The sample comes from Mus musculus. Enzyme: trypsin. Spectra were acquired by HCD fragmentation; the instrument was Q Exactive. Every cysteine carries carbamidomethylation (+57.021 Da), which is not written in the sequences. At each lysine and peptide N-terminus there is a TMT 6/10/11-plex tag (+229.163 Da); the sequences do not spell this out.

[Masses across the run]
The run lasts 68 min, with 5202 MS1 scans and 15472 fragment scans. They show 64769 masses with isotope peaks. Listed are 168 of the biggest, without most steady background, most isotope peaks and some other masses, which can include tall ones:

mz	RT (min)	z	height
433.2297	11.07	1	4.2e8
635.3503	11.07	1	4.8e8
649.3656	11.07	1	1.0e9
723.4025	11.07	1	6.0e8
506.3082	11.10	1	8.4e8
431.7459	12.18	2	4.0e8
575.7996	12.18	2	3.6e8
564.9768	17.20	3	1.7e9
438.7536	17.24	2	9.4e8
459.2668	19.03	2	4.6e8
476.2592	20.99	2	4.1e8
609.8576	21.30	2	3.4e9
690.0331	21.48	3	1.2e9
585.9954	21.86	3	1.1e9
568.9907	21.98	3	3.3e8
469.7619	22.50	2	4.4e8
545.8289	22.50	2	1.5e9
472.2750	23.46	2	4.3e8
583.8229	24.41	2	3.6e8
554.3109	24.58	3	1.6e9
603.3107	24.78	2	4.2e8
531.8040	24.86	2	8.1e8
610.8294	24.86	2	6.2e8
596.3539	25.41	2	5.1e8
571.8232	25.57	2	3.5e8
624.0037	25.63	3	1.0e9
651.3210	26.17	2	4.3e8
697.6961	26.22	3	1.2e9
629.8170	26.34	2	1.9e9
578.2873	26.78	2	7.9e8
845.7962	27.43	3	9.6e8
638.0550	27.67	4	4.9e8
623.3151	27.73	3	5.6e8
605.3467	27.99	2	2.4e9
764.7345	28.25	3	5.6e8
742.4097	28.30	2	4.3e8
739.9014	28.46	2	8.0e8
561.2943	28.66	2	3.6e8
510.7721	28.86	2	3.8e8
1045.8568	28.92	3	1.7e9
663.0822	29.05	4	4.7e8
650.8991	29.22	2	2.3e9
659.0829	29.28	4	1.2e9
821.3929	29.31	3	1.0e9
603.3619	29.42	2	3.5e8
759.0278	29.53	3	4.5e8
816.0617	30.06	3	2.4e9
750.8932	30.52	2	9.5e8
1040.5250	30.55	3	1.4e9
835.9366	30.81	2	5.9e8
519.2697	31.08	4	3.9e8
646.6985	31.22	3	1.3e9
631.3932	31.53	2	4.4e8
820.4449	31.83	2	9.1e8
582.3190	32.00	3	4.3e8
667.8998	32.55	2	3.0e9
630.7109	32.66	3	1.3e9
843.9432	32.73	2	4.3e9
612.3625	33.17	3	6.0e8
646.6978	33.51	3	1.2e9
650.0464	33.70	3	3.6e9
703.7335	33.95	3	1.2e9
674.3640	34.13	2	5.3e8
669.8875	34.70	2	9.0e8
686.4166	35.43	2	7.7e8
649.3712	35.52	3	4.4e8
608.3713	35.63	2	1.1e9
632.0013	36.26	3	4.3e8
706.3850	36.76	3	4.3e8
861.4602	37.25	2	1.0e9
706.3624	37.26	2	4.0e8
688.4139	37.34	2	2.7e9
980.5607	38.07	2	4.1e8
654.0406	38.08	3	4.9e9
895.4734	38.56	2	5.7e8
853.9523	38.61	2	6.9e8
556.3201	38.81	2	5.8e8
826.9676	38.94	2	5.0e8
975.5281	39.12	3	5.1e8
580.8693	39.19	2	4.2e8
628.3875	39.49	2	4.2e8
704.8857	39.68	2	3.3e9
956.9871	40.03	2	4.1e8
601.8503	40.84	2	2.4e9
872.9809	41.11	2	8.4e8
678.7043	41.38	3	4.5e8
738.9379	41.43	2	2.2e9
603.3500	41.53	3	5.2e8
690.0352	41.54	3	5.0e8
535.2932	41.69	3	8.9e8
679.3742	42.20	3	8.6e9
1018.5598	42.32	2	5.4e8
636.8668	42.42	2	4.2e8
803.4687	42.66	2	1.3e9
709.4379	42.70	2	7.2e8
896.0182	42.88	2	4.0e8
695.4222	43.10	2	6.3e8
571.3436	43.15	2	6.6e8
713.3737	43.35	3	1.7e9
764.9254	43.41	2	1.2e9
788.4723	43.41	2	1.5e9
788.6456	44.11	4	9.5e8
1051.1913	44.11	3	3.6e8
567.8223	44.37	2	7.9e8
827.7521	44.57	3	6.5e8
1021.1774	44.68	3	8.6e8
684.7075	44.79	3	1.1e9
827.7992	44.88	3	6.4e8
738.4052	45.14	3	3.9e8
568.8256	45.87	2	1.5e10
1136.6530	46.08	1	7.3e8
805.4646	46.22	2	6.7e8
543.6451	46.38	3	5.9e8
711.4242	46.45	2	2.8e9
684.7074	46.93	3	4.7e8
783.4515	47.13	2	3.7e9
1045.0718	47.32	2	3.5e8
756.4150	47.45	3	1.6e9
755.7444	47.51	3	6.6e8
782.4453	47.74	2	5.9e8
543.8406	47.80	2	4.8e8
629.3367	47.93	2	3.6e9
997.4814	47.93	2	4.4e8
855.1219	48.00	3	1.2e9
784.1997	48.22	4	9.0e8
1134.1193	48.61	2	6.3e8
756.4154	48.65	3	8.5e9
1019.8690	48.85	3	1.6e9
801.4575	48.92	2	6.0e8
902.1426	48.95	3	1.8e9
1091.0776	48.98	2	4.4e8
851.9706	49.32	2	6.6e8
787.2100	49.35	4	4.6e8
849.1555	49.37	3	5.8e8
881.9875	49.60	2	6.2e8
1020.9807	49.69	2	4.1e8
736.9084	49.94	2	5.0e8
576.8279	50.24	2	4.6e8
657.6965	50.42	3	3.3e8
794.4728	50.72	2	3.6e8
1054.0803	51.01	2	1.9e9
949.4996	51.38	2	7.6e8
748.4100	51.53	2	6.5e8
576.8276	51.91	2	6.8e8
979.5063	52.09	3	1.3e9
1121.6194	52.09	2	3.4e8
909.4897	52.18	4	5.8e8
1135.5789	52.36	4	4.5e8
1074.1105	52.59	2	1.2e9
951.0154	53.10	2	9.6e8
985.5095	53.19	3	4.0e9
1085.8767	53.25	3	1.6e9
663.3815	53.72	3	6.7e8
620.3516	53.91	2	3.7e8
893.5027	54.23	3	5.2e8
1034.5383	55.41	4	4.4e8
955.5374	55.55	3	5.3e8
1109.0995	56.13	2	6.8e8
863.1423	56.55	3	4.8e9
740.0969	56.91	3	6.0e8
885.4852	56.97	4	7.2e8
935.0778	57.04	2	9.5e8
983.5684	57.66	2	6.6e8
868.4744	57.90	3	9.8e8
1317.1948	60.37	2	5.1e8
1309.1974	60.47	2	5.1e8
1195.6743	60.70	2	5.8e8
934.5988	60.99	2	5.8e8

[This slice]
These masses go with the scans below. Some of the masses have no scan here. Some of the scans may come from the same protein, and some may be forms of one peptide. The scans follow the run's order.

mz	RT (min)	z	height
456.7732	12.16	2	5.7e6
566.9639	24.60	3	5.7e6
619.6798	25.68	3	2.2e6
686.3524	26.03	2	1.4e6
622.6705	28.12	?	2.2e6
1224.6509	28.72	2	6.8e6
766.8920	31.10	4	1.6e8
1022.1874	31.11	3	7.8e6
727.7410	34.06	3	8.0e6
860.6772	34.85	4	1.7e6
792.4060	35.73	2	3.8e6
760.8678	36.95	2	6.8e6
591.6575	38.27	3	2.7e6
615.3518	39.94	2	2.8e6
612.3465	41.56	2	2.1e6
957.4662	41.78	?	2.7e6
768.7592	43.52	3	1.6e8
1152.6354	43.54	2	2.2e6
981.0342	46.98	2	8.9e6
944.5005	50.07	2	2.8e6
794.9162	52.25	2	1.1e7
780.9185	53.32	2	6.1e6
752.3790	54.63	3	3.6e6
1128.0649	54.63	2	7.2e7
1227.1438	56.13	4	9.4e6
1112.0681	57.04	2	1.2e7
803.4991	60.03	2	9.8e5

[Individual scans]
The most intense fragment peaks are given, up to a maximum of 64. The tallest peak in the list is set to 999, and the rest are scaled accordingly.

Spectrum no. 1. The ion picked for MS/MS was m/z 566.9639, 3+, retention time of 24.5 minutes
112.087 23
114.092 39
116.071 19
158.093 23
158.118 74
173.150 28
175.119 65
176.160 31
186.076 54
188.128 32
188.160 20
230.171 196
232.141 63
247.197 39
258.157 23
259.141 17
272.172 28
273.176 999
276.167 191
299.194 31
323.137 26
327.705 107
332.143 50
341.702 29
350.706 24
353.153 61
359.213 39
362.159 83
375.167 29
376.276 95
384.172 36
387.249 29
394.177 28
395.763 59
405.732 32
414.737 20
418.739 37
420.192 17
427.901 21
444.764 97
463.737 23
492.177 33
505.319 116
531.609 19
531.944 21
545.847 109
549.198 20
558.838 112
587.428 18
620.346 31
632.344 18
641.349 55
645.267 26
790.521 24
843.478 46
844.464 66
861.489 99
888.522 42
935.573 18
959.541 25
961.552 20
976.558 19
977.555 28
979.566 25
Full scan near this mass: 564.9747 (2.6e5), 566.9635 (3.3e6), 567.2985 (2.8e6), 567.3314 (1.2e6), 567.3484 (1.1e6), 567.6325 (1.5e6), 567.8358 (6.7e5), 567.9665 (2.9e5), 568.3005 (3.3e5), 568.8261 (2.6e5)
Explained peaks: y_1 +R 175.119; y_2 +T 276.167; b_1 +K 587.428; b_3++ +GE 387.249; b_4++ +D(ca) 463.737; y_1-NH3 158.093; y_2-H2O 258.157; y_2-NH3 259.141; imm R-NH3 112.087; tag ion 230.171
Proposed sequence: KGEDPLATDTR with a calcium ion in place of two protons (+37.947 Da) (unlocalised)
Match probability: 0.40
Next best: something unlisted (prob. 0.60)
Source protein: Titin (Ttn, A2ASS6), if the peptide is right

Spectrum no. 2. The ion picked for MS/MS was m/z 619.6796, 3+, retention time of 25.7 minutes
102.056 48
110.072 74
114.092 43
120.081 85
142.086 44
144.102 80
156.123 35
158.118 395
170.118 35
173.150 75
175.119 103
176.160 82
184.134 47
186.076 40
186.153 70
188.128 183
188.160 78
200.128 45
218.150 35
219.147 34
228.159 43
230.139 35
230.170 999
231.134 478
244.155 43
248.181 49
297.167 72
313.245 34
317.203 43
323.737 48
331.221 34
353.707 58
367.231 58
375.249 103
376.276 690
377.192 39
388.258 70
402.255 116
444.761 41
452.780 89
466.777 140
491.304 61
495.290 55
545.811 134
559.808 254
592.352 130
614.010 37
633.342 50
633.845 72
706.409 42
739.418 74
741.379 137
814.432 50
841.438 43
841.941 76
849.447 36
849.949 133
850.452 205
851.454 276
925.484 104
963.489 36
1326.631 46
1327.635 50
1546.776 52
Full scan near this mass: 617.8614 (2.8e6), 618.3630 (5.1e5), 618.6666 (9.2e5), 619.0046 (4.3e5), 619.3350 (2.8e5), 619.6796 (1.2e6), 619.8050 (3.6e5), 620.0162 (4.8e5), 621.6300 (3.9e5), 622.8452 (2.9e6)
Explained peaks: y_1 +K 376.276; y_2 +D 491.304; y_3 +T 592.352; y_4 +F 739.418; y_6 +GE 925.484; b_1 +S 317.203; b_3++ +KE 402.255; b_4++ +E 466.777; b_5++ +G 495.290; b_6++ +E 559.808; b_7++ +F 633.342; b_9++ +TD 741.379; y_5-H2O 850.452; imm E 102.056; imm F 120.081; tag ion 230.170; b_7++ iso1 633.845
Proposed sequence: SKEEGEFTDK
Match probability: 0.99
Next best: none
Source protein: Titin (Ttn, A2ASS6)

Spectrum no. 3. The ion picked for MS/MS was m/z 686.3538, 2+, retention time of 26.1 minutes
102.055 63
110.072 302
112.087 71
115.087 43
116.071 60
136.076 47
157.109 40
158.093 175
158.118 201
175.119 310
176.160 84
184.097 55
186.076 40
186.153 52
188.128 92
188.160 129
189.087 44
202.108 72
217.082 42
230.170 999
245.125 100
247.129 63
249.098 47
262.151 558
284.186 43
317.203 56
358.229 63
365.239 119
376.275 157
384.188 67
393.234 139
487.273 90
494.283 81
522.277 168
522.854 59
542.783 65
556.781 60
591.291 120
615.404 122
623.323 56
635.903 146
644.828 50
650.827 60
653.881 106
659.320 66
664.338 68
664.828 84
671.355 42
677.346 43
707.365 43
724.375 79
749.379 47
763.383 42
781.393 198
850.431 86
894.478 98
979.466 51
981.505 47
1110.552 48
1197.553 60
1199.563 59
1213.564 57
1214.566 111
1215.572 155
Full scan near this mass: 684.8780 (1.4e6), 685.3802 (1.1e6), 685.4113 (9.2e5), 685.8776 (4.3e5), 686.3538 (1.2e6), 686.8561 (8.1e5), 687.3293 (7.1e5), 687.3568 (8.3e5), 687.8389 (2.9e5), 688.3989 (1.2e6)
Explained peaks: y_1 +R 175.119; y_2 +S 262.151; y_7 749.379; y_8 +T 850.431; y_9 +E 979.466; b_1 +Y 393.234; b_2 +E 522.277; b_3 +T 623.323; b_4 +T 724.375; b_5 +G 781.393; b_6 +L 894.478; b_7 +S 981.505; b_8 +E 1110.552; y_1-H2O 157.109; y_1-NH3 158.093; y_2-NH3 245.125; b_5-H2O 763.383; a_1 365.239; a_2 494.283; precursor-H2O++ 677.346; imm E 102.055; imm R-NH3 112.087; imm Y 136.076; tag ion 230.170
Proposed sequence: YETTGLSESR
Match probability: 0.99
Next best: none
Source protein: Syntaxin-binding protein 2 (Stxbp2, Q64324)

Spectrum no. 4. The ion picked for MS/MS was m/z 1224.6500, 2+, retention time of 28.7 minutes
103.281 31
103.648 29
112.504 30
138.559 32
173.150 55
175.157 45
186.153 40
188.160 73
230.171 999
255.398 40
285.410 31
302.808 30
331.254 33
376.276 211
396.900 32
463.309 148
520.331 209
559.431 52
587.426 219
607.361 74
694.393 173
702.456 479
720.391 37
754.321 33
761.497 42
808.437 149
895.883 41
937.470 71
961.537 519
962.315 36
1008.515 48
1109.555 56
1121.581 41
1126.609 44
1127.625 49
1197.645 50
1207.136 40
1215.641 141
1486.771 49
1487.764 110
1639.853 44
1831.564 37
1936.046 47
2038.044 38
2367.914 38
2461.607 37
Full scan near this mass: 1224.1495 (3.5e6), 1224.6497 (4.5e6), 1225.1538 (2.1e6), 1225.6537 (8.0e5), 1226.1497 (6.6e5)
Explained peaks: y_1 +K 376.276; y_2 +S 463.309; y_3 +G 520.331; y_4 +S 607.361; y_5 +S 694.393; y_6 +N 808.437; y_7 +E 937.470; y_8 +A 1008.515; y_9 +T 1109.555; y_12 +YTI 1486.771; b_1 +K 587.426; b_2 +D 702.456; b_5 +SGD 961.537; b_9++ 720.391; b_11 +AE 1639.853; a_1 559.431; a_3 761.497; precursor-NH3++ 1215.641; tag ion 230.171; y_12 iso1 1487.764
Proposed sequence: KDSGDYTITAENSSGSK with an M+1 precursor
Match probability: 0.99
Next best: none
Source protein: Titin (Ttn, A2ASS6)

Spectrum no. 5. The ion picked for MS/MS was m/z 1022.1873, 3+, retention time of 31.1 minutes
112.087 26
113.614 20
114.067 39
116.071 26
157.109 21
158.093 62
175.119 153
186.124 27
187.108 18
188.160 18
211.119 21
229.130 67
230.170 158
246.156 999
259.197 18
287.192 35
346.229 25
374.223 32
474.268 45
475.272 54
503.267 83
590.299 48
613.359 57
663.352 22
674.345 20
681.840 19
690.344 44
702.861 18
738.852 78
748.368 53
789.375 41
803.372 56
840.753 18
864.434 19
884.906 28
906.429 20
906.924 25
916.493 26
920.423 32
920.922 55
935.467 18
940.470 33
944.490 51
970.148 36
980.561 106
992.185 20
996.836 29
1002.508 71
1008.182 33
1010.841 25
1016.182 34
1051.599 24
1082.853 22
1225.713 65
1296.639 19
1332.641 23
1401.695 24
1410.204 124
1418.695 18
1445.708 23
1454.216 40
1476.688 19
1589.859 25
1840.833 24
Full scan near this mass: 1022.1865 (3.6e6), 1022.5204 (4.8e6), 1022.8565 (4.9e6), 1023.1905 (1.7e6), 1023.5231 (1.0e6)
Explained peaks: y_1 +R 175.119; y_2 +A 246.156; y_4 +LD 474.268; y_6 +AE 674.345; y_9 +PPK 1225.713; y_9++ 613.359; b_1 +G 287.192; b_2 +S 374.223; b_3 +E 503.267; b_4 +S 590.299; b_6 +TG 748.368; b_8 +PV 944.490; b_12 1476.688; b_12++ 738.852; b_13++ +E 803.372; b_14++ +Y 884.906; b_15++ +A 920.423; b_22++ 1410.204; b_23++ +A 1445.708; y_1-H2O 157.109; y_1-NH3 158.093; y_2-NH3 229.130; b_22-NH3++ 1401.695; a_1 259.197; a_2 346.229; a_3 475.272; a_8 916.493; precursor-H2O+++ 1016.182; imm R-NH3 112.087; tag ion 230.170; b_15++ iso1 920.922
Proposed sequence: GSESTGPVTCRDEYAPPKAELDAR
Match probability: 0.99
Next best: none
Source protein: Titin (Ttn, A2ASS6)

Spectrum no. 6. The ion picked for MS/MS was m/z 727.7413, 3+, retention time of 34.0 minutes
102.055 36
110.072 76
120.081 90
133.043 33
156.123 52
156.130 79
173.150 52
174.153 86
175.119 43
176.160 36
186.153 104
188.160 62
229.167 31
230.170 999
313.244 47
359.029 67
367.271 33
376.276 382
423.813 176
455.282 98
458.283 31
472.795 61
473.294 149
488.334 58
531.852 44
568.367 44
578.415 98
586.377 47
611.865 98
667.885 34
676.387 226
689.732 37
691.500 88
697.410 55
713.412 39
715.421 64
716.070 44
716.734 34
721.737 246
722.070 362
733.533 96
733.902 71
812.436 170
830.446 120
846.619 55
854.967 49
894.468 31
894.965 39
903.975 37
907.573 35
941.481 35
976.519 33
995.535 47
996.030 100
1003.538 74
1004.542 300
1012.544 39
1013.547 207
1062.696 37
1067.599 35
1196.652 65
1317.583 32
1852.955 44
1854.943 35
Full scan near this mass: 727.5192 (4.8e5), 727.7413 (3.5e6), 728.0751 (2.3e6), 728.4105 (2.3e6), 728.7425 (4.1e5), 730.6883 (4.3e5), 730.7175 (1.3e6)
Explained peaks: y_1 +K 376.276; y_2 +K 733.533; y_2++ 367.271; y_3 +L 846.619; y_3++ 423.813; y_4++ +E 488.334; y_11++ 854.967; b_3 +TAA 473.294; b_3-H2O 455.282; b_11-H2O 1317.583; b_13-H2O++ 894.468; b_13-NH3++ 894.965; precursor-H2O+++ 721.737; precursor-NH3+++ 722.070; imm E 102.055; tag ion 230.170
Proposed sequence: TAAEAAN(deam)MSEELKK
Match probability: 0.40
Next best: something unlisted (prob. 0.60)
Source protein: Myosin, heavy chain 15 (Myh15, E9Q264), if the peptide is right

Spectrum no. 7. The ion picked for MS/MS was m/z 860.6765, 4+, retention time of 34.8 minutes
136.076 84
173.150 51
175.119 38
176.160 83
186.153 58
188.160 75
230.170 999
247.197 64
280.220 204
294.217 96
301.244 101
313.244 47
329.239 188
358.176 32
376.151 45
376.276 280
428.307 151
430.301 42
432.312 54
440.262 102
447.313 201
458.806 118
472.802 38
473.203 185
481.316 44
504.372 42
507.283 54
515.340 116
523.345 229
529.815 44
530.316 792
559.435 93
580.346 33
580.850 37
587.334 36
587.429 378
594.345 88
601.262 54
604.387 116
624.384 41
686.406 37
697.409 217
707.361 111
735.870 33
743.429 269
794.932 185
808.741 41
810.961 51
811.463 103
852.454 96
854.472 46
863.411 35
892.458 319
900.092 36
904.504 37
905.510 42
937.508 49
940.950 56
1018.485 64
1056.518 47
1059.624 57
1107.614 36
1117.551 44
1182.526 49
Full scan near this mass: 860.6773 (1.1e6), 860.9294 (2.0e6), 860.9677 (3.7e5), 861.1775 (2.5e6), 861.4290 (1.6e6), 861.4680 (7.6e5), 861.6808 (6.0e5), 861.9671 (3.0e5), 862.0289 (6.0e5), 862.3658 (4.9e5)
Explained peaks: y_1 +K 376.276; y_2 +F 523.345; y_3 +Y 686.406; y_4 +G 743.429; y_6 +CD 1018.485; y_11++ 940.950; b_1 +K 587.429; b_1++ 294.217; b_4++ +PPY 472.802; b_5 +D 1059.624; b_5++ 530.316; b_6++ +Q 594.345; y_15-NH3++ 1182.526; a_1 559.435; internal PPY 358.176; internal PYD 376.151; internal PPYD 473.203; internal PPYDQ 601.262; imm Y 136.076; tag ion 230.170
Proposed sequence: KPPYDQPCDKETCDCDGYFK
Match probability: 0.99
Next best: none
Source protein: MAGUK p55 subfamily member 3 (Mpp3, O88910)

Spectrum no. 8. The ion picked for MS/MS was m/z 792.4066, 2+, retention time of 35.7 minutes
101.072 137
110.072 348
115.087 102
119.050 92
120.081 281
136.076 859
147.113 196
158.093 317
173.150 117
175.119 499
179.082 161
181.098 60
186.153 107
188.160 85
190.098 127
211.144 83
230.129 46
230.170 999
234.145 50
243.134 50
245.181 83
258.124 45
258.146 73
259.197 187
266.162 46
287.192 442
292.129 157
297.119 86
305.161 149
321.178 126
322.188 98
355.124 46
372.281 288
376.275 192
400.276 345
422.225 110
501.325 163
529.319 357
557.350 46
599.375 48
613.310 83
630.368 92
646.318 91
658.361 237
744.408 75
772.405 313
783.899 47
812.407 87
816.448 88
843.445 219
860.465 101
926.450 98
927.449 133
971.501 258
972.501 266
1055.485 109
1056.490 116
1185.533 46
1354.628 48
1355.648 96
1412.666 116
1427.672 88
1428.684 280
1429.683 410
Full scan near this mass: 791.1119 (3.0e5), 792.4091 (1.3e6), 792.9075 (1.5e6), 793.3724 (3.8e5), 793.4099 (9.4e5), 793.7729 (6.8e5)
Explained peaks: y_1 +R 175.119; y_2 +F 322.188; y_4 +YQ 613.310; y_6 +AQ 812.407; y_7 +N 926.450; y_8 +E 1055.485; b_1 +G 287.192; b_2 +L 400.276; b_3 +E 529.319; b_4 +E 658.361; b_5 +N 772.405; b_6 +A 843.445; b_7 +Q 971.501; y_1-NH3 158.093; y_2-NH3 305.161; a_1 259.197; a_2 372.281; a_3 501.325; a_4 630.368; a_5 744.408; precursor-NH3++ 783.899; internal LE 243.134; internal QY 292.129; imm Q 101.072; imm F 120.081; imm Y 136.076; tag ion 230.170; b_7 iso1 972.501; y_8 iso1 1056.490
Proposed sequence: GLEENAQYQFR
Match probability: 0.99
Next best: none
Source protein: Titin (Ttn, A2ASS6)

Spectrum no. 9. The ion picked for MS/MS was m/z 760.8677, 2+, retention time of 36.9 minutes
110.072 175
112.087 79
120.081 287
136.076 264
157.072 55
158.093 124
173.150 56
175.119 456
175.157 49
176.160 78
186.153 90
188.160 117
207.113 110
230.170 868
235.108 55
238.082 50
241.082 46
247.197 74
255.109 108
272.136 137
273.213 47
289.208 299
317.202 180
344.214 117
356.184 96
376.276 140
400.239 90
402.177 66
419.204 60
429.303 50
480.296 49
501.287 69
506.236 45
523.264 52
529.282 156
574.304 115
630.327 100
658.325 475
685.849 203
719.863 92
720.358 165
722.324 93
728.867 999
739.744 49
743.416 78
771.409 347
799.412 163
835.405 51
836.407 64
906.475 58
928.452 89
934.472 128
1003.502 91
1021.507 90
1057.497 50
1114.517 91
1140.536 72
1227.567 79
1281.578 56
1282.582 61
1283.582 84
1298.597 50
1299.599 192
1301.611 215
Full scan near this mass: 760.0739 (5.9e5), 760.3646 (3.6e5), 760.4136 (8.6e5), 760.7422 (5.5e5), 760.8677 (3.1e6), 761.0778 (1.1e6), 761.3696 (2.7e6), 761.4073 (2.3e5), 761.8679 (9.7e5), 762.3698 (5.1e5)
Explained peaks: y_1 +R 175.119; y_4 +SFN 523.264; y_6 +LY 799.412; y_7 +E 928.452; y_8 +E 1057.497; b_1 +S 317.202; b_4 +M(ox)EE 722.324; b_5 +L 835.405; y_1-NH3 158.093; y_2-NH3 272.136; y_3-NH3 419.204; y_4-NH3 506.236; y_9-CH4SO 1140.536; b_2-CH4SO 400.239; b_3-CH4SO 529.282; b_4-CH4SO 658.325; b_5-CH4SO 771.409; b_6-CH4SO 934.472; b_7-CH4SO 1021.507; a_1 289.208; precursor-CH4SO++ 728.867; imm R-NH3 112.087; imm F 120.081; imm Y 136.076; tag ion 230.170
Proposed sequence: SM(ox)EELYSFNR
Match probability: 0.99
Next best: none
Source protein: Uncharacterized protein C4orf54 homolog (E0CYV9)

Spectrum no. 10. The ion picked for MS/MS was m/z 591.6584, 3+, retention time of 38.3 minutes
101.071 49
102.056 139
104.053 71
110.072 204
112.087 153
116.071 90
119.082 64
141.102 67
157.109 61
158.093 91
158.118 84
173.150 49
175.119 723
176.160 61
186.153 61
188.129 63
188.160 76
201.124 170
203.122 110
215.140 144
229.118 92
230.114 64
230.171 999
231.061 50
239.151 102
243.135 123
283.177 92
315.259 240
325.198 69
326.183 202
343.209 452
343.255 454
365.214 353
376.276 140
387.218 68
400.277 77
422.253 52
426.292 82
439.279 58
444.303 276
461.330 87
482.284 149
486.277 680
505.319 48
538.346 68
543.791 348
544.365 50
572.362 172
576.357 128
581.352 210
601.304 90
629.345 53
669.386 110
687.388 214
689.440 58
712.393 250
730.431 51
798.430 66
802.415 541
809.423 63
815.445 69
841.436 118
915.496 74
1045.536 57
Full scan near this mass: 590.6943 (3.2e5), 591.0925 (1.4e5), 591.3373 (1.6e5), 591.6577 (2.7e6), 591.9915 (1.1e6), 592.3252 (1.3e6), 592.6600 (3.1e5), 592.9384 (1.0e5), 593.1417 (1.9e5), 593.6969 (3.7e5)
Explained peaks: y_1 +R 175.119; y_3 +PA 343.209; y_6++ +MVR 365.214; y_8++ +LE 486.277; y_9++ +D 543.791; y_10++ +D 601.304; b_1 +L 343.255; b_2 +T 444.303; b_3 +Q 572.362; b_4 +D 687.388; b_5 +D 802.415; b_6 +L 915.496; y_1-H2O 157.109; y_1-NH3 158.093; y_3-H2O 325.198; y_3-NH3 326.183; y_4-NH3 482.284; y_5-NH3 581.352; y_6-NH3 712.393; y_7-NH3 841.436; b_2-H2O 426.292; a_1 315.259; a_3 544.365; internal DL-CO 201.124; internal LE-CO 215.140; internal DL 229.118; internal TQ 230.114; internal DD 231.061; internal LE 243.135; internal MVR 387.218; imm Q 101.071; imm E 102.056; imm M 104.053; imm R-NH3 112.087; tag ion 230.171
Proposed sequence: LTQDDLEMVRPAR
Match probability: 0.99
Next best: none
Source protein: Titin (Ttn, A2ASS6)

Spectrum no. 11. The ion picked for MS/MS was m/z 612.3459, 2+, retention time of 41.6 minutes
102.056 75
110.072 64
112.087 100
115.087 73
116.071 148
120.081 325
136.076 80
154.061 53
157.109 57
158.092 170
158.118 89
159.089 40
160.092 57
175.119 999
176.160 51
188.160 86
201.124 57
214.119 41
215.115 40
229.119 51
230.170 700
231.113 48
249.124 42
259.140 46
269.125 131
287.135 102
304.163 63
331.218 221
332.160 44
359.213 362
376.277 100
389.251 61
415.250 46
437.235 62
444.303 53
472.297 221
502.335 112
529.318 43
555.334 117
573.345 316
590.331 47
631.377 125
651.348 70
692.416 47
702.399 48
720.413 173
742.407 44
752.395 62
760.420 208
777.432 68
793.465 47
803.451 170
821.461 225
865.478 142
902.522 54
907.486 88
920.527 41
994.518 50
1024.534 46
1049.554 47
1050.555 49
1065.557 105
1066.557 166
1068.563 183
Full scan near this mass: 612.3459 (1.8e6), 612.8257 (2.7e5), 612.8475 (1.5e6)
Explained peaks: y_1 +R 175.119; y_2 +E 304.163; y_5 +FTV 651.348; y_6 +T 752.395; y_7 +L 865.478; b_1 +Q(deam) 359.213; b_2 +L 472.297; b_3 +T 573.345; b_4 +F 720.413; b_5 +T 821.461; b_6 +V 920.527; y_1-H2O 157.109; y_1-NH3 158.092; y_2-NH3 287.135; b_3-H2O 555.334; b_4-H2O 702.399; b_5-H2O 803.451; b_6-H2O 902.522; a_1 331.218; a_2 444.303; a_4 692.416; a_5 793.465; internal TV 201.124; internal VE 229.119; internal TF-H2O 231.113; internal TF 249.124; imm E 102.056; imm R-NH3 112.087; imm F 120.081; tag ion 230.170
Proposed sequence: Q(deam)LTFTVER
Match probability: 0.99
Next best: none
Source protein: Titin (Ttn, A2ASS6)

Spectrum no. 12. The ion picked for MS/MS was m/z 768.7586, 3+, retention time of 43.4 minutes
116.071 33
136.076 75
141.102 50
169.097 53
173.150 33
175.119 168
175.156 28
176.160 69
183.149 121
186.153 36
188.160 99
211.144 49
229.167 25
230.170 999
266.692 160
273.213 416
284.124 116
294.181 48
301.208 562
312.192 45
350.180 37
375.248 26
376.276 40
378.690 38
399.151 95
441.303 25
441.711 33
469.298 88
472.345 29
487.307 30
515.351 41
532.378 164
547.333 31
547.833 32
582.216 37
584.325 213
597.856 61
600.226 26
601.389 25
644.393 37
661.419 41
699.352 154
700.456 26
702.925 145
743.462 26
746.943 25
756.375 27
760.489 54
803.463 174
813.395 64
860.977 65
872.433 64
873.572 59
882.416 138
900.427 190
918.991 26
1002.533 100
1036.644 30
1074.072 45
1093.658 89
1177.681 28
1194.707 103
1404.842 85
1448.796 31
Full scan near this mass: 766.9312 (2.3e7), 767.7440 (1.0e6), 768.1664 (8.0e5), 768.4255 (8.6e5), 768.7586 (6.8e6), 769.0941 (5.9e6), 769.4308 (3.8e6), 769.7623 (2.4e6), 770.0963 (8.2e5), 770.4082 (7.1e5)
Explained peaks: y_1 +R 175.119; y_2 +K 532.378; y_2++ 266.692; y_3 +E 661.419; y_4 +V 760.489; y_5 +L 873.572; y_6 +Y 1036.644; y_7 +G 1093.658; y_7++ 547.333; y_8 +T 1194.707; y_8++ 597.856; y_10 +PI 1404.842; y_10++ 702.925; y_13++ +GGS 803.463; y_14++ +D 860.977; y_17++ +PAD 1002.533; b_1 +A 301.208; b_3 +PA 469.298; b_4 +D 584.325; b_5 +D 699.352; b_6 +G 756.375; b_7 +G 813.395; b_8 +S 900.427; y_2-NH3 515.351; y_3-NH3 644.393; y_4-NH3 743.462; y_8-NH3 1177.681; b_8-H2O 882.416; a_1 273.213; a_3 441.303; a_8 872.433; internal PA-CO 141.102; internal PA 169.097; internal PI-CO 183.149; internal PI 211.144; internal PAD 284.124; internal PIT-H2O 294.181; internal PIT 312.192; internal PADD 399.151; internal EK 487.307; imm Y 136.076; tag ion 230.170; y_7++ iso1 547.833
Proposed sequence: APADDGGSPITGYLVEKR
Match probability: 0.99
Next best: none
Source protein: Titin (Ttn, A2ASS6)

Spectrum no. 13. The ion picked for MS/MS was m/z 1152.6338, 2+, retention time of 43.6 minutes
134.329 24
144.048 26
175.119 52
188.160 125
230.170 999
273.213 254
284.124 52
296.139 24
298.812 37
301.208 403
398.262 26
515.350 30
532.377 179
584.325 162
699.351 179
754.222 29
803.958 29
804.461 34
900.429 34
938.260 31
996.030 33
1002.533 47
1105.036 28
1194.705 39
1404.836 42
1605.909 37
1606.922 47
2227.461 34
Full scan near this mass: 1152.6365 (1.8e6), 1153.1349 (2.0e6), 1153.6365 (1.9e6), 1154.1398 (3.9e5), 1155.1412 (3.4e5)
The same neutral mass as scan 12, at another charge and at about the same time. The peaks in common include that scan's b_4, b_5, b_8, y_1, y_2, y_8, y_10 and y_17++.
Explained peaks: y_1 +R 175.119; y_2 +K 532.377; y_8 1194.705; y_10 +PI 1404.836; y_13 +GGS 1605.909; y_17++ 1002.533; b_1 +A 301.208; b_2 +P 398.262; b_4 +AD 584.325; b_5 +D 699.351; b_8 +GGS 900.429; y_2-NH3 515.350; a_1 273.213; internal PAD 284.124; tag ion 230.170; y_13 iso1 1606.922
Proposed sequence: APADDGGSPITGYLVEKR
Match probability: 0.90
Next best: none
Source protein: Titin (Ttn, A2ASS6)

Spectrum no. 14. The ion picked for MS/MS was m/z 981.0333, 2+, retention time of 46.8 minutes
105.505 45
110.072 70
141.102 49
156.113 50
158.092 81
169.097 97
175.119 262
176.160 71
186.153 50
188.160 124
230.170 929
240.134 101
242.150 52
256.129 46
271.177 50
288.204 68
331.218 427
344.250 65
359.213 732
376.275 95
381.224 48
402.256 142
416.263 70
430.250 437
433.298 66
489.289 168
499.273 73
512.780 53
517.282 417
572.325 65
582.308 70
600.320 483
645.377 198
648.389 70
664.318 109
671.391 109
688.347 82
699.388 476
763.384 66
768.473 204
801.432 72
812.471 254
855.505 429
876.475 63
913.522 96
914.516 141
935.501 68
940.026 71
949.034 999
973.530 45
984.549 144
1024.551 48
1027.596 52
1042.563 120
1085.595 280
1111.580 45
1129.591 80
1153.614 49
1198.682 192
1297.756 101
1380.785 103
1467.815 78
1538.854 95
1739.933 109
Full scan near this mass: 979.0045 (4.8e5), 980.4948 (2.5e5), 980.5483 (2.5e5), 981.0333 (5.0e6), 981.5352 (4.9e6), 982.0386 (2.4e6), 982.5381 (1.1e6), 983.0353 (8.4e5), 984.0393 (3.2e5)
Explained peaks: y_1 +R 175.119; y_2 +L 288.204; y_3 +Q 416.263; y_7 768.473; y_8 +S 855.505; y_9 +E 984.549; y_10 +T 1085.595; y_11 +I 1198.682; y_12 +V 1297.756; b_1 +E 359.213; b_2 +A 430.250; b_3 +S 517.282; b_4 +M(ox) 664.318; b_5 +V 763.384; b_6 +I 876.475; y_1-NH3 158.092; y_2-NH3 271.177; y_13-CH4SO 1380.785; y_14-CH4SO 1467.815; y_15-CH4SO 1538.854; b_3-H2O 499.273; b_4-CH4SO 600.320; b_5-CH4SO 699.388; b_6-CH4SO 812.471; b_7-CH4SO 913.522; b_8-CH4SO 1042.563; b_9-CH4SO 1129.591; a_1 331.218; a_2 402.256; a_3 489.289; precursor-CH4SO++ 949.034; internal PA-CO 141.102; internal PA 169.097; internal PAA 240.134; internal LQ 242.150; internal SPA 256.129; tag ion 230.170
Proposed sequence: EASM(ox)VITESPAALQLR
Match probability: 0.99
Next best: none
Source protein: Stomatin (Stom, P54116)

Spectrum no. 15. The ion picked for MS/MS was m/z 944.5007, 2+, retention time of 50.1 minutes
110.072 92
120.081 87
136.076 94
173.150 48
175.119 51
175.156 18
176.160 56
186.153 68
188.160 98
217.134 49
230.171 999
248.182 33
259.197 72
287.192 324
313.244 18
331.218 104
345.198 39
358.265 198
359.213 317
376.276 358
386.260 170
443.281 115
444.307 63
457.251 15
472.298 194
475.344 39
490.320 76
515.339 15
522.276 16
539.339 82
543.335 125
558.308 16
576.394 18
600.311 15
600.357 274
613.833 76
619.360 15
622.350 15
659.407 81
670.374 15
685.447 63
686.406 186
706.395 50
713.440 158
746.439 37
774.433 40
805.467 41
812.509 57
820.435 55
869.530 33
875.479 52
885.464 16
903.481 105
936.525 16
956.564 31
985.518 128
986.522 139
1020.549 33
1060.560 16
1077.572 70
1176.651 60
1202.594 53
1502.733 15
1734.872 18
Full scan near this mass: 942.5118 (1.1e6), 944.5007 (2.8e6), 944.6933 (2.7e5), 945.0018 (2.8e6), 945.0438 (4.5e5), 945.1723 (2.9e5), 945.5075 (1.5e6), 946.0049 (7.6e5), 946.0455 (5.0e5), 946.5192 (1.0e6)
Explained peaks: y_1 +K 376.276; y_2 +Y 539.339; y_3 +F 686.406; y_6 +PSD 985.518; y_11 1502.733; b_1 +G 287.192; b_2 +V 386.260; b_3 +G 443.281; b_6 +PFS 774.433; b_7 +E 903.481; b_10 +PSD 1202.594; b_7-H2O 885.464; a_1 259.197; a_2 358.265; a_6 746.439; a_7 875.479; imm F 120.081; imm Y 136.076; tag ion 230.171; y_6 iso1 986.522
Proposed sequence: GVGPFSEPSDFYK
Match probability: 0.99
Next best: none
Source protein: Titin (Ttn, A2ASS6)

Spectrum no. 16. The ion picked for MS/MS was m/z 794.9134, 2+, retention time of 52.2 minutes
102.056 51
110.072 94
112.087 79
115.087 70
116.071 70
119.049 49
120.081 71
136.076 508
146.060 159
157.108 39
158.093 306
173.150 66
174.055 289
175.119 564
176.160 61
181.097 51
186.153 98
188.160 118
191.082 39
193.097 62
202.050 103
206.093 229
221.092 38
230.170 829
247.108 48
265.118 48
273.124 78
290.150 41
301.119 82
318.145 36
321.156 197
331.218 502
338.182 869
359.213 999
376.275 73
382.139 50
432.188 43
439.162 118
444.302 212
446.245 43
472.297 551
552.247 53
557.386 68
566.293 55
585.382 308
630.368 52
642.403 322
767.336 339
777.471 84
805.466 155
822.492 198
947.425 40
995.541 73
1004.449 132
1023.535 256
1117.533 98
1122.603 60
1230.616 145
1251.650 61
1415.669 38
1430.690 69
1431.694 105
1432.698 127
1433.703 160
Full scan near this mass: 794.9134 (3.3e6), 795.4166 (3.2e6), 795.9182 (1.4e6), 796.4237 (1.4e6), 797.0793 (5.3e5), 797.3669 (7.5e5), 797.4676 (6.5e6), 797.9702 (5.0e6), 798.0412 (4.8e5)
Explained peaks: y_1 +R 175.119; y_2 +Y 338.182; y_4 +VE 566.293; y_6 +YW(diox) 947.425; y_7 +G 1004.449; y_8 +L 1117.533; y_9 +I 1230.616; b_1 +E 359.213; b_2 +I 472.297; b_3 +L 585.382; b_4 +G 642.403; b_5 +Y 805.466; b_6 +W(diox) 1023.535; b_7 +V 1122.603; b_8 +E 1251.650; y_1-H2O 157.108; y_1-NH3 158.093; y_2-NH3 321.156; y_5-NH3 767.336; a_1 331.218; a_2 444.302; a_3 557.386; a_5 777.471; a_6 995.541; internal GY-CO 193.097; internal GY 221.092; internal W(diox)V-CO 290.150; internal W(diox)V 318.145; internal YW(diox) 382.139; internal GYW(diox) 439.162; internal LGYW(diox) 552.247; imm E 102.056; imm R-NH3 112.087; imm Y 136.076; tag ion 230.170
Proposed sequence: EILGYW(diox)VEYR
Match probability: 0.90
Next best: none
Source protein: Titin (Ttn, A2ASS6)

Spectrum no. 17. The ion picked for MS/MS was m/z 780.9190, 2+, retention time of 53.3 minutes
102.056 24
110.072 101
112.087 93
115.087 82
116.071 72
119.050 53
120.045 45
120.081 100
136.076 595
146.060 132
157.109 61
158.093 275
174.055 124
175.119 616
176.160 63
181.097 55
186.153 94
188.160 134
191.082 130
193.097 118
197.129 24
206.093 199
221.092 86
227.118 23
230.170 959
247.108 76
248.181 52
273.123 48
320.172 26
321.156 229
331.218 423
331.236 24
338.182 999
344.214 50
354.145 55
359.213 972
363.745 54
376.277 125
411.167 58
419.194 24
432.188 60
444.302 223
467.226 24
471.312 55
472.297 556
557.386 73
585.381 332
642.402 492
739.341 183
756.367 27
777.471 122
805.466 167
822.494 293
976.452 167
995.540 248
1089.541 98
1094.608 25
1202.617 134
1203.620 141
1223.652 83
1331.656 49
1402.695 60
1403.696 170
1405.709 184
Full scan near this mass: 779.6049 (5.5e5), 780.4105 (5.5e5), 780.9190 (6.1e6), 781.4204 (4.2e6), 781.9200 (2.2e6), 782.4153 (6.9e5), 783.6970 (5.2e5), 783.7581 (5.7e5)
Relative to scan 16, this peptide measures about 27.99 Da lighter. Recurring here: that scan's b_1, b_2, b_3, b_4, b_5, y_1 and y_2. Moved by the same mass: scan 16's b_6 to 995.540, b_7 to 1094.608, b_8 to 1223.652, y_7 to 976.452, y_8 to 1089.541.
Explained peaks: y_1 +R 175.119; y_2 +Y 338.182; y_3 +E 467.226; y_5 +W(kyn)V 756.367; y_7 +GY 976.452; y_8 +L 1089.541; y_9 +I 1202.617; b_1 +E 359.213; b_2 +I 472.297; b_3 +L 585.381; b_4 +G 642.402; b_5 +Y 805.466; b_6 +W(kyn) 995.540; b_7 +V 1094.608; b_8 +E 1223.652; y_1-H2O 157.109; y_1-NH3 158.093; y_2-H2O 320.172; y_2-NH3 321.156; y_5-NH3 739.341; a_1 331.218; a_2 444.302; a_3 557.386; a_5 777.471; internal GY-CO 193.097; internal GY 221.092; internal YW(kyn) 354.145; internal GYW(kyn) 411.167; internal W(kyn)VE 419.194; imm E 102.056; imm R-NH3 112.087; imm Y 136.076; tag ion 230.170; y_9 iso1 1203.620
Proposed sequence: EILGYW(kyn)VEYR
Match probability: 0.90
Next best: none
Source protein: Titin (Ttn, A2ASS6)

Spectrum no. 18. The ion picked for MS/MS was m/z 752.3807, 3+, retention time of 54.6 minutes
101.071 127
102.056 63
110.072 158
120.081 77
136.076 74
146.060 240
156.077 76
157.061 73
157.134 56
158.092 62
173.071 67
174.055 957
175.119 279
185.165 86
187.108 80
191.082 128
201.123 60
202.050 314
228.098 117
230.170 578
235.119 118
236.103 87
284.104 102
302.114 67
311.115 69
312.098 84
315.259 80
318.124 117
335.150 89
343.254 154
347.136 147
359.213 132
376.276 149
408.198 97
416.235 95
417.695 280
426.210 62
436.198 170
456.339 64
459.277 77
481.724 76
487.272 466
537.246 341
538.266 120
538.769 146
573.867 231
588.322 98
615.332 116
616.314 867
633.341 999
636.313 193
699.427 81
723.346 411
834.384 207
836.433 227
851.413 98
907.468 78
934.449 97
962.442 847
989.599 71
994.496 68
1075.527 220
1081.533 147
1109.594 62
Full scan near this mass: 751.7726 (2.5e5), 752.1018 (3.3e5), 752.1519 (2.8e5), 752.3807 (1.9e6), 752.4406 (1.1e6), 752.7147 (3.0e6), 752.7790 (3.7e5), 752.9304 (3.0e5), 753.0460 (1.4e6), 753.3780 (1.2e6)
Explained peaks: y_1 +R 175.119; y_2 +C 335.150; y_3 +T 436.198; y_4 +T 537.246; y_5 +V 636.313; y_6 +S 723.346; y_7 +I 836.433; y_8 +A 907.468; y_9 +S 994.496; y_10 +S 1081.533; b_1 +E 359.213; b_2 +G 416.235; b_3 +A 487.272; b_4 +E 616.314; b_5 +W(diox) 834.384; b_6 +Q 962.442; b_7 +L 1075.527; y_1-NH3 158.092; y_2-NH3 318.124; a_3 459.277; a_4 588.322; a_6 934.449; internal VS 187.108; internal IS 201.123; internal W(diox)Q 347.136; imm Q 101.071; imm E 102.056; tag ion 230.170
Proposed sequence: EGAEW(diox)QLVSSAISVTTCR
Match probability: 0.90
Next best: none
Source protein: Titin (Ttn, A2ASS6)

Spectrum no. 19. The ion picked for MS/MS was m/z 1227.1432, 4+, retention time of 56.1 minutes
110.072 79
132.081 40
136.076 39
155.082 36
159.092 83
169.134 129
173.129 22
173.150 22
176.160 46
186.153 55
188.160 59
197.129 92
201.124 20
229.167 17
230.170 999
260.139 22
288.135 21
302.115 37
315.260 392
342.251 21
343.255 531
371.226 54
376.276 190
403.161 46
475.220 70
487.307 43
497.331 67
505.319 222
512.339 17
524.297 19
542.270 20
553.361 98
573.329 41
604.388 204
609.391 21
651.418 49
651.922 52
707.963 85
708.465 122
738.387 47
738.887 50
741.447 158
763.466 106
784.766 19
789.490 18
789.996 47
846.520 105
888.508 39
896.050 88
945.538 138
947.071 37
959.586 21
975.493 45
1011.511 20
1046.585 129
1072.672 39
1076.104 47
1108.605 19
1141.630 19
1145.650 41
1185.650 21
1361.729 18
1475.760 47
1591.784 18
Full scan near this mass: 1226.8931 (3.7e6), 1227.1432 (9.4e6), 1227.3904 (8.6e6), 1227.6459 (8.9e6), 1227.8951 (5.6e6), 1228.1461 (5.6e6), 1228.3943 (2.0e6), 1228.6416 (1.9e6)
Explained peaks: y_1 +K 376.276; y_2 +E 505.319; y_3 +V 604.388; y_4 +H 741.447; y_4++ 371.226; y_5 +F 888.508; y_6 +G 945.538; y_7 +T 1046.585; y_8 +V 1145.650; y_8++ 573.329; y_10 +SE 1361.729; y_12 +GG 1475.760; y_12++ 738.387; y_16++ 975.493; b_1 +I 343.255; b_3 +PG 497.331; b_7++ 553.361; b_9++ +PV 651.418; b_10++ +I 707.963; b_11++ +Y 789.490; b_12++ +N 846.520; b_13++ +V 896.050; b_17++ 1076.104; b_18++ +M 1141.630; y_2-H2O 487.307; a_1 315.260; internal PG 155.082; internal PV-CO 169.134; internal VT-CO 173.129; internal PV 197.129; internal VT 201.124; internal TW-CO 260.139; internal TW 288.135; internal WD 302.115; internal TWD 403.161; internal PVYD 475.220; internal PGK 512.339; internal PPGK 609.391; internal PGKPV 708.465; internal PGPPGK 763.466; imm H 110.072; imm Y 136.076; imm W 159.092; tag ion 230.170; b_9++ iso1 651.922; y_12++ iso1 738.887; b_11++ iso1 789.996
Proposed sequence: IPGPPGKPVIYNVTSDGMSLTWDAPVYDGGSEVTGFHVEK with an M+1 precursor
Match probability: 0.99
Next best: none
Source protein: Titin (Ttn, A2ASS6)

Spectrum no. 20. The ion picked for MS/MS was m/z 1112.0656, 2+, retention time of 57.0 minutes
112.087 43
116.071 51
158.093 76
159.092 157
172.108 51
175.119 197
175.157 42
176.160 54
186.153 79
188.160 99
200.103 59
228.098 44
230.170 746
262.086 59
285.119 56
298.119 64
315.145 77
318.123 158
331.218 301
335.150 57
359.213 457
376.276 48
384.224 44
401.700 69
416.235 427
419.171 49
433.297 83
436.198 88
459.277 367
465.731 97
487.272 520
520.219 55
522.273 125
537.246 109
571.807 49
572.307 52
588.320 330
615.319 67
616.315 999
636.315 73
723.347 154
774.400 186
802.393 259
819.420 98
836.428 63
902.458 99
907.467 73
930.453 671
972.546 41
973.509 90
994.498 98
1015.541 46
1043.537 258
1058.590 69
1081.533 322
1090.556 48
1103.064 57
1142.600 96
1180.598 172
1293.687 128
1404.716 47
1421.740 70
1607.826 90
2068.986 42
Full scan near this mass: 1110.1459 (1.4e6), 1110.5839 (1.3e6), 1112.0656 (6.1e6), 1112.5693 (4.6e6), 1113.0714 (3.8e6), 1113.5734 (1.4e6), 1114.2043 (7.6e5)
Against scan 18, the neutral mass is about 32.00 Da lighter. Recurring here: that scan's y_3, y_4, y_5, y_6, y_7, y_8, y_9 and y_10. Shifted by that mass: that scan's b_5 to 802.393, b_6 to 930.453, b_7 to 1043.537.
Explained peaks: y_1 +R 175.119; y_2 +C 335.150; y_3 +T 436.198; y_4 +T 537.246; y_5 +V 636.315; y_6 +S 723.347; y_7 +I 836.428; y_8 +A 907.467; y_9 +S 994.498; y_10 +S 1081.533; y_11 +V 1180.598; y_12 +L 1293.687; y_13 +Q 1421.740; y_14 +W 1607.826; b_1 +E 359.213; b_2 +G 416.235; b_3 +A 487.272; b_4 +E 616.315; b_5 +W 802.393; b_6 +Q 930.453; b_7 +L 1043.537; b_8 +V 1142.600; y_1-NH3 158.093; y_2-NH3 318.123; y_3-NH3 419.171; y_4-NH3 520.219; y_13-NH3 1404.716; a_1 331.218; a_3 459.277; a_4 588.320; a_5 774.400; a_6 902.458; a_7 1015.541; precursor-H2O++ 1103.064; internal TC 262.086; internal WQ 315.145; imm R-NH3 112.087; imm W 159.092; tag ion 230.170
Proposed sequence: EGAEWQLVSSAISVTTCR
Match probability: 0.99
Next best: none
Source protein: Titin (Ttn, A2ASS6)

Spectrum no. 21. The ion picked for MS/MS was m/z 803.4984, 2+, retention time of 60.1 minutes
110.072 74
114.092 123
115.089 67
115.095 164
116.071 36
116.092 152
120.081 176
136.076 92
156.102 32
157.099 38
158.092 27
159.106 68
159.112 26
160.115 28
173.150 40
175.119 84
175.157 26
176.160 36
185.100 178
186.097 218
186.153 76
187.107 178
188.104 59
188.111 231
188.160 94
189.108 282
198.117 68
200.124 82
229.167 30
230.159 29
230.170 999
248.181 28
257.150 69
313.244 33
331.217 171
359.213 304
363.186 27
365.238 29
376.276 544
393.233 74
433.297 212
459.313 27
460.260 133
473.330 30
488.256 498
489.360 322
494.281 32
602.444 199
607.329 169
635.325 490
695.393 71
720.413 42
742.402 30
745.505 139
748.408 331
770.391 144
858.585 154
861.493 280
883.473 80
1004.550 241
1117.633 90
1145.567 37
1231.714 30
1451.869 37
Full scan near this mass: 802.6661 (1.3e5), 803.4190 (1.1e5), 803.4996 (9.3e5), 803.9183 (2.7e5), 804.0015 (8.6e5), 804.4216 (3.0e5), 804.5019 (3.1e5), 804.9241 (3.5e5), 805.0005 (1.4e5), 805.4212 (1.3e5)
Explained peaks: y_1 +K 376.276; y_2 +L 489.360; y_3 +I 602.444; y_4 +E(me) 745.505; y_5 +L 858.585; b_1 +E 359.213; b_2 +E 488.256; b_3 +F 635.325; b_4 +I 748.408; b_5 +L 861.493; b_6 +E(me) 1004.550; b_7 +I 1117.633; a_1 331.217; a_2 460.260; a_3 607.329; a_4 720.413; internal LE(me) 257.150; imm F 120.081; tag ion 230.170
Proposed sequence: EEFILE(me)ILK
Match probability: 0.90
Next best: none
Source protein: Titin (Ttn, A2ASS6)

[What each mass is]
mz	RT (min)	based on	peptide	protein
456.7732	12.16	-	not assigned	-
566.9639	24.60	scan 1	KGEDPLATDTR and a calcium ion in place of two protons (+37.947 Da), position not fixed by the fragments (only a guess)	Ttn, if the peptide is right
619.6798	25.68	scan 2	SKEEGEFTDK	Ttn
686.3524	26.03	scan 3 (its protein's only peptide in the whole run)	YETTGLSESR	Stxbp2 (rests on one peptide)
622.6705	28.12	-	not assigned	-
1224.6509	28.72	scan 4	KDSGDYTITAENSSGSK with an M+1 precursor	Ttn
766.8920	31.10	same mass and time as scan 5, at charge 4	GSESTGPVTCRDEYAPPKAELDAR	Ttn
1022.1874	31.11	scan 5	GSESTGPVTCRDEYAPPKAELDAR	Ttn
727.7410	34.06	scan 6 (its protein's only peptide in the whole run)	TAAEAAN(deam)MSEELKK (only a guess)	Myh15, if the peptide is right (rests on one peptide)
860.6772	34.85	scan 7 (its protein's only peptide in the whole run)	KPPYDQPCDKETCDCDGYFK	Mpp3 (rests on one peptide)
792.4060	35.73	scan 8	GLEENAQYQFR	Ttn
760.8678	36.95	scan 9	SM(ox)EELYSFNR	Uncharacterized protein C4orf54 homolog (E0CYV9)
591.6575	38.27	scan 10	LTQDDLEMVRPAR	Ttn
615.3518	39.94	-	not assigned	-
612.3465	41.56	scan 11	Q(deam)LTFTVER	Ttn
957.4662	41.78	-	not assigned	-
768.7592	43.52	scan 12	APADDGGSPITGYLVEKR	Ttn
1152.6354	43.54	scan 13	APADDGGSPITGYLVEKR	Ttn
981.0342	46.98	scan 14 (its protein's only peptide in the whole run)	EASM(ox)VITESPAALQLR	Stom (rests on one peptide)
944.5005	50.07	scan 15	GVGPFSEPSDFYK	Ttn
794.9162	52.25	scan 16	EILGYW(diox)VEYR	Ttn
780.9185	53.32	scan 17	EILGYW(kyn)VEYR	Ttn
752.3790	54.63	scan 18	EGAEW(diox)QLVSSAISVTTCR	Ttn
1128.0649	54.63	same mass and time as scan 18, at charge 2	EGAEW(diox)QLVSSAISVTTCR	Ttn
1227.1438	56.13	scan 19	IPGPPGKPVIYNVTSDGMSLTWDAPVYDGGSEVTGFHVEK with an M+1 precursor	Ttn
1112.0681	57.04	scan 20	EGAEWQLVSSAISVTTCR	Ttn
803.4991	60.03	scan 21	EEFILE(me)ILK	Ttn

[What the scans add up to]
- Scans 2, 4, 5, 8, 10, 11, 12, 13, 15, 16, 17, 18, 19, 20 and 21: 12 peptides of Titin (Ttn, A2ASS6). These scans cover residues 21044-21054, 21150-21166, 21299-21316, 25848-25857, 28936-28948, 29545-29584, 30389-30396, 30817-30840, 32250-32259, 32556-32573, 33844-33856 and 34694-34702 of its 35213 residues. Scan 1 may belong here too.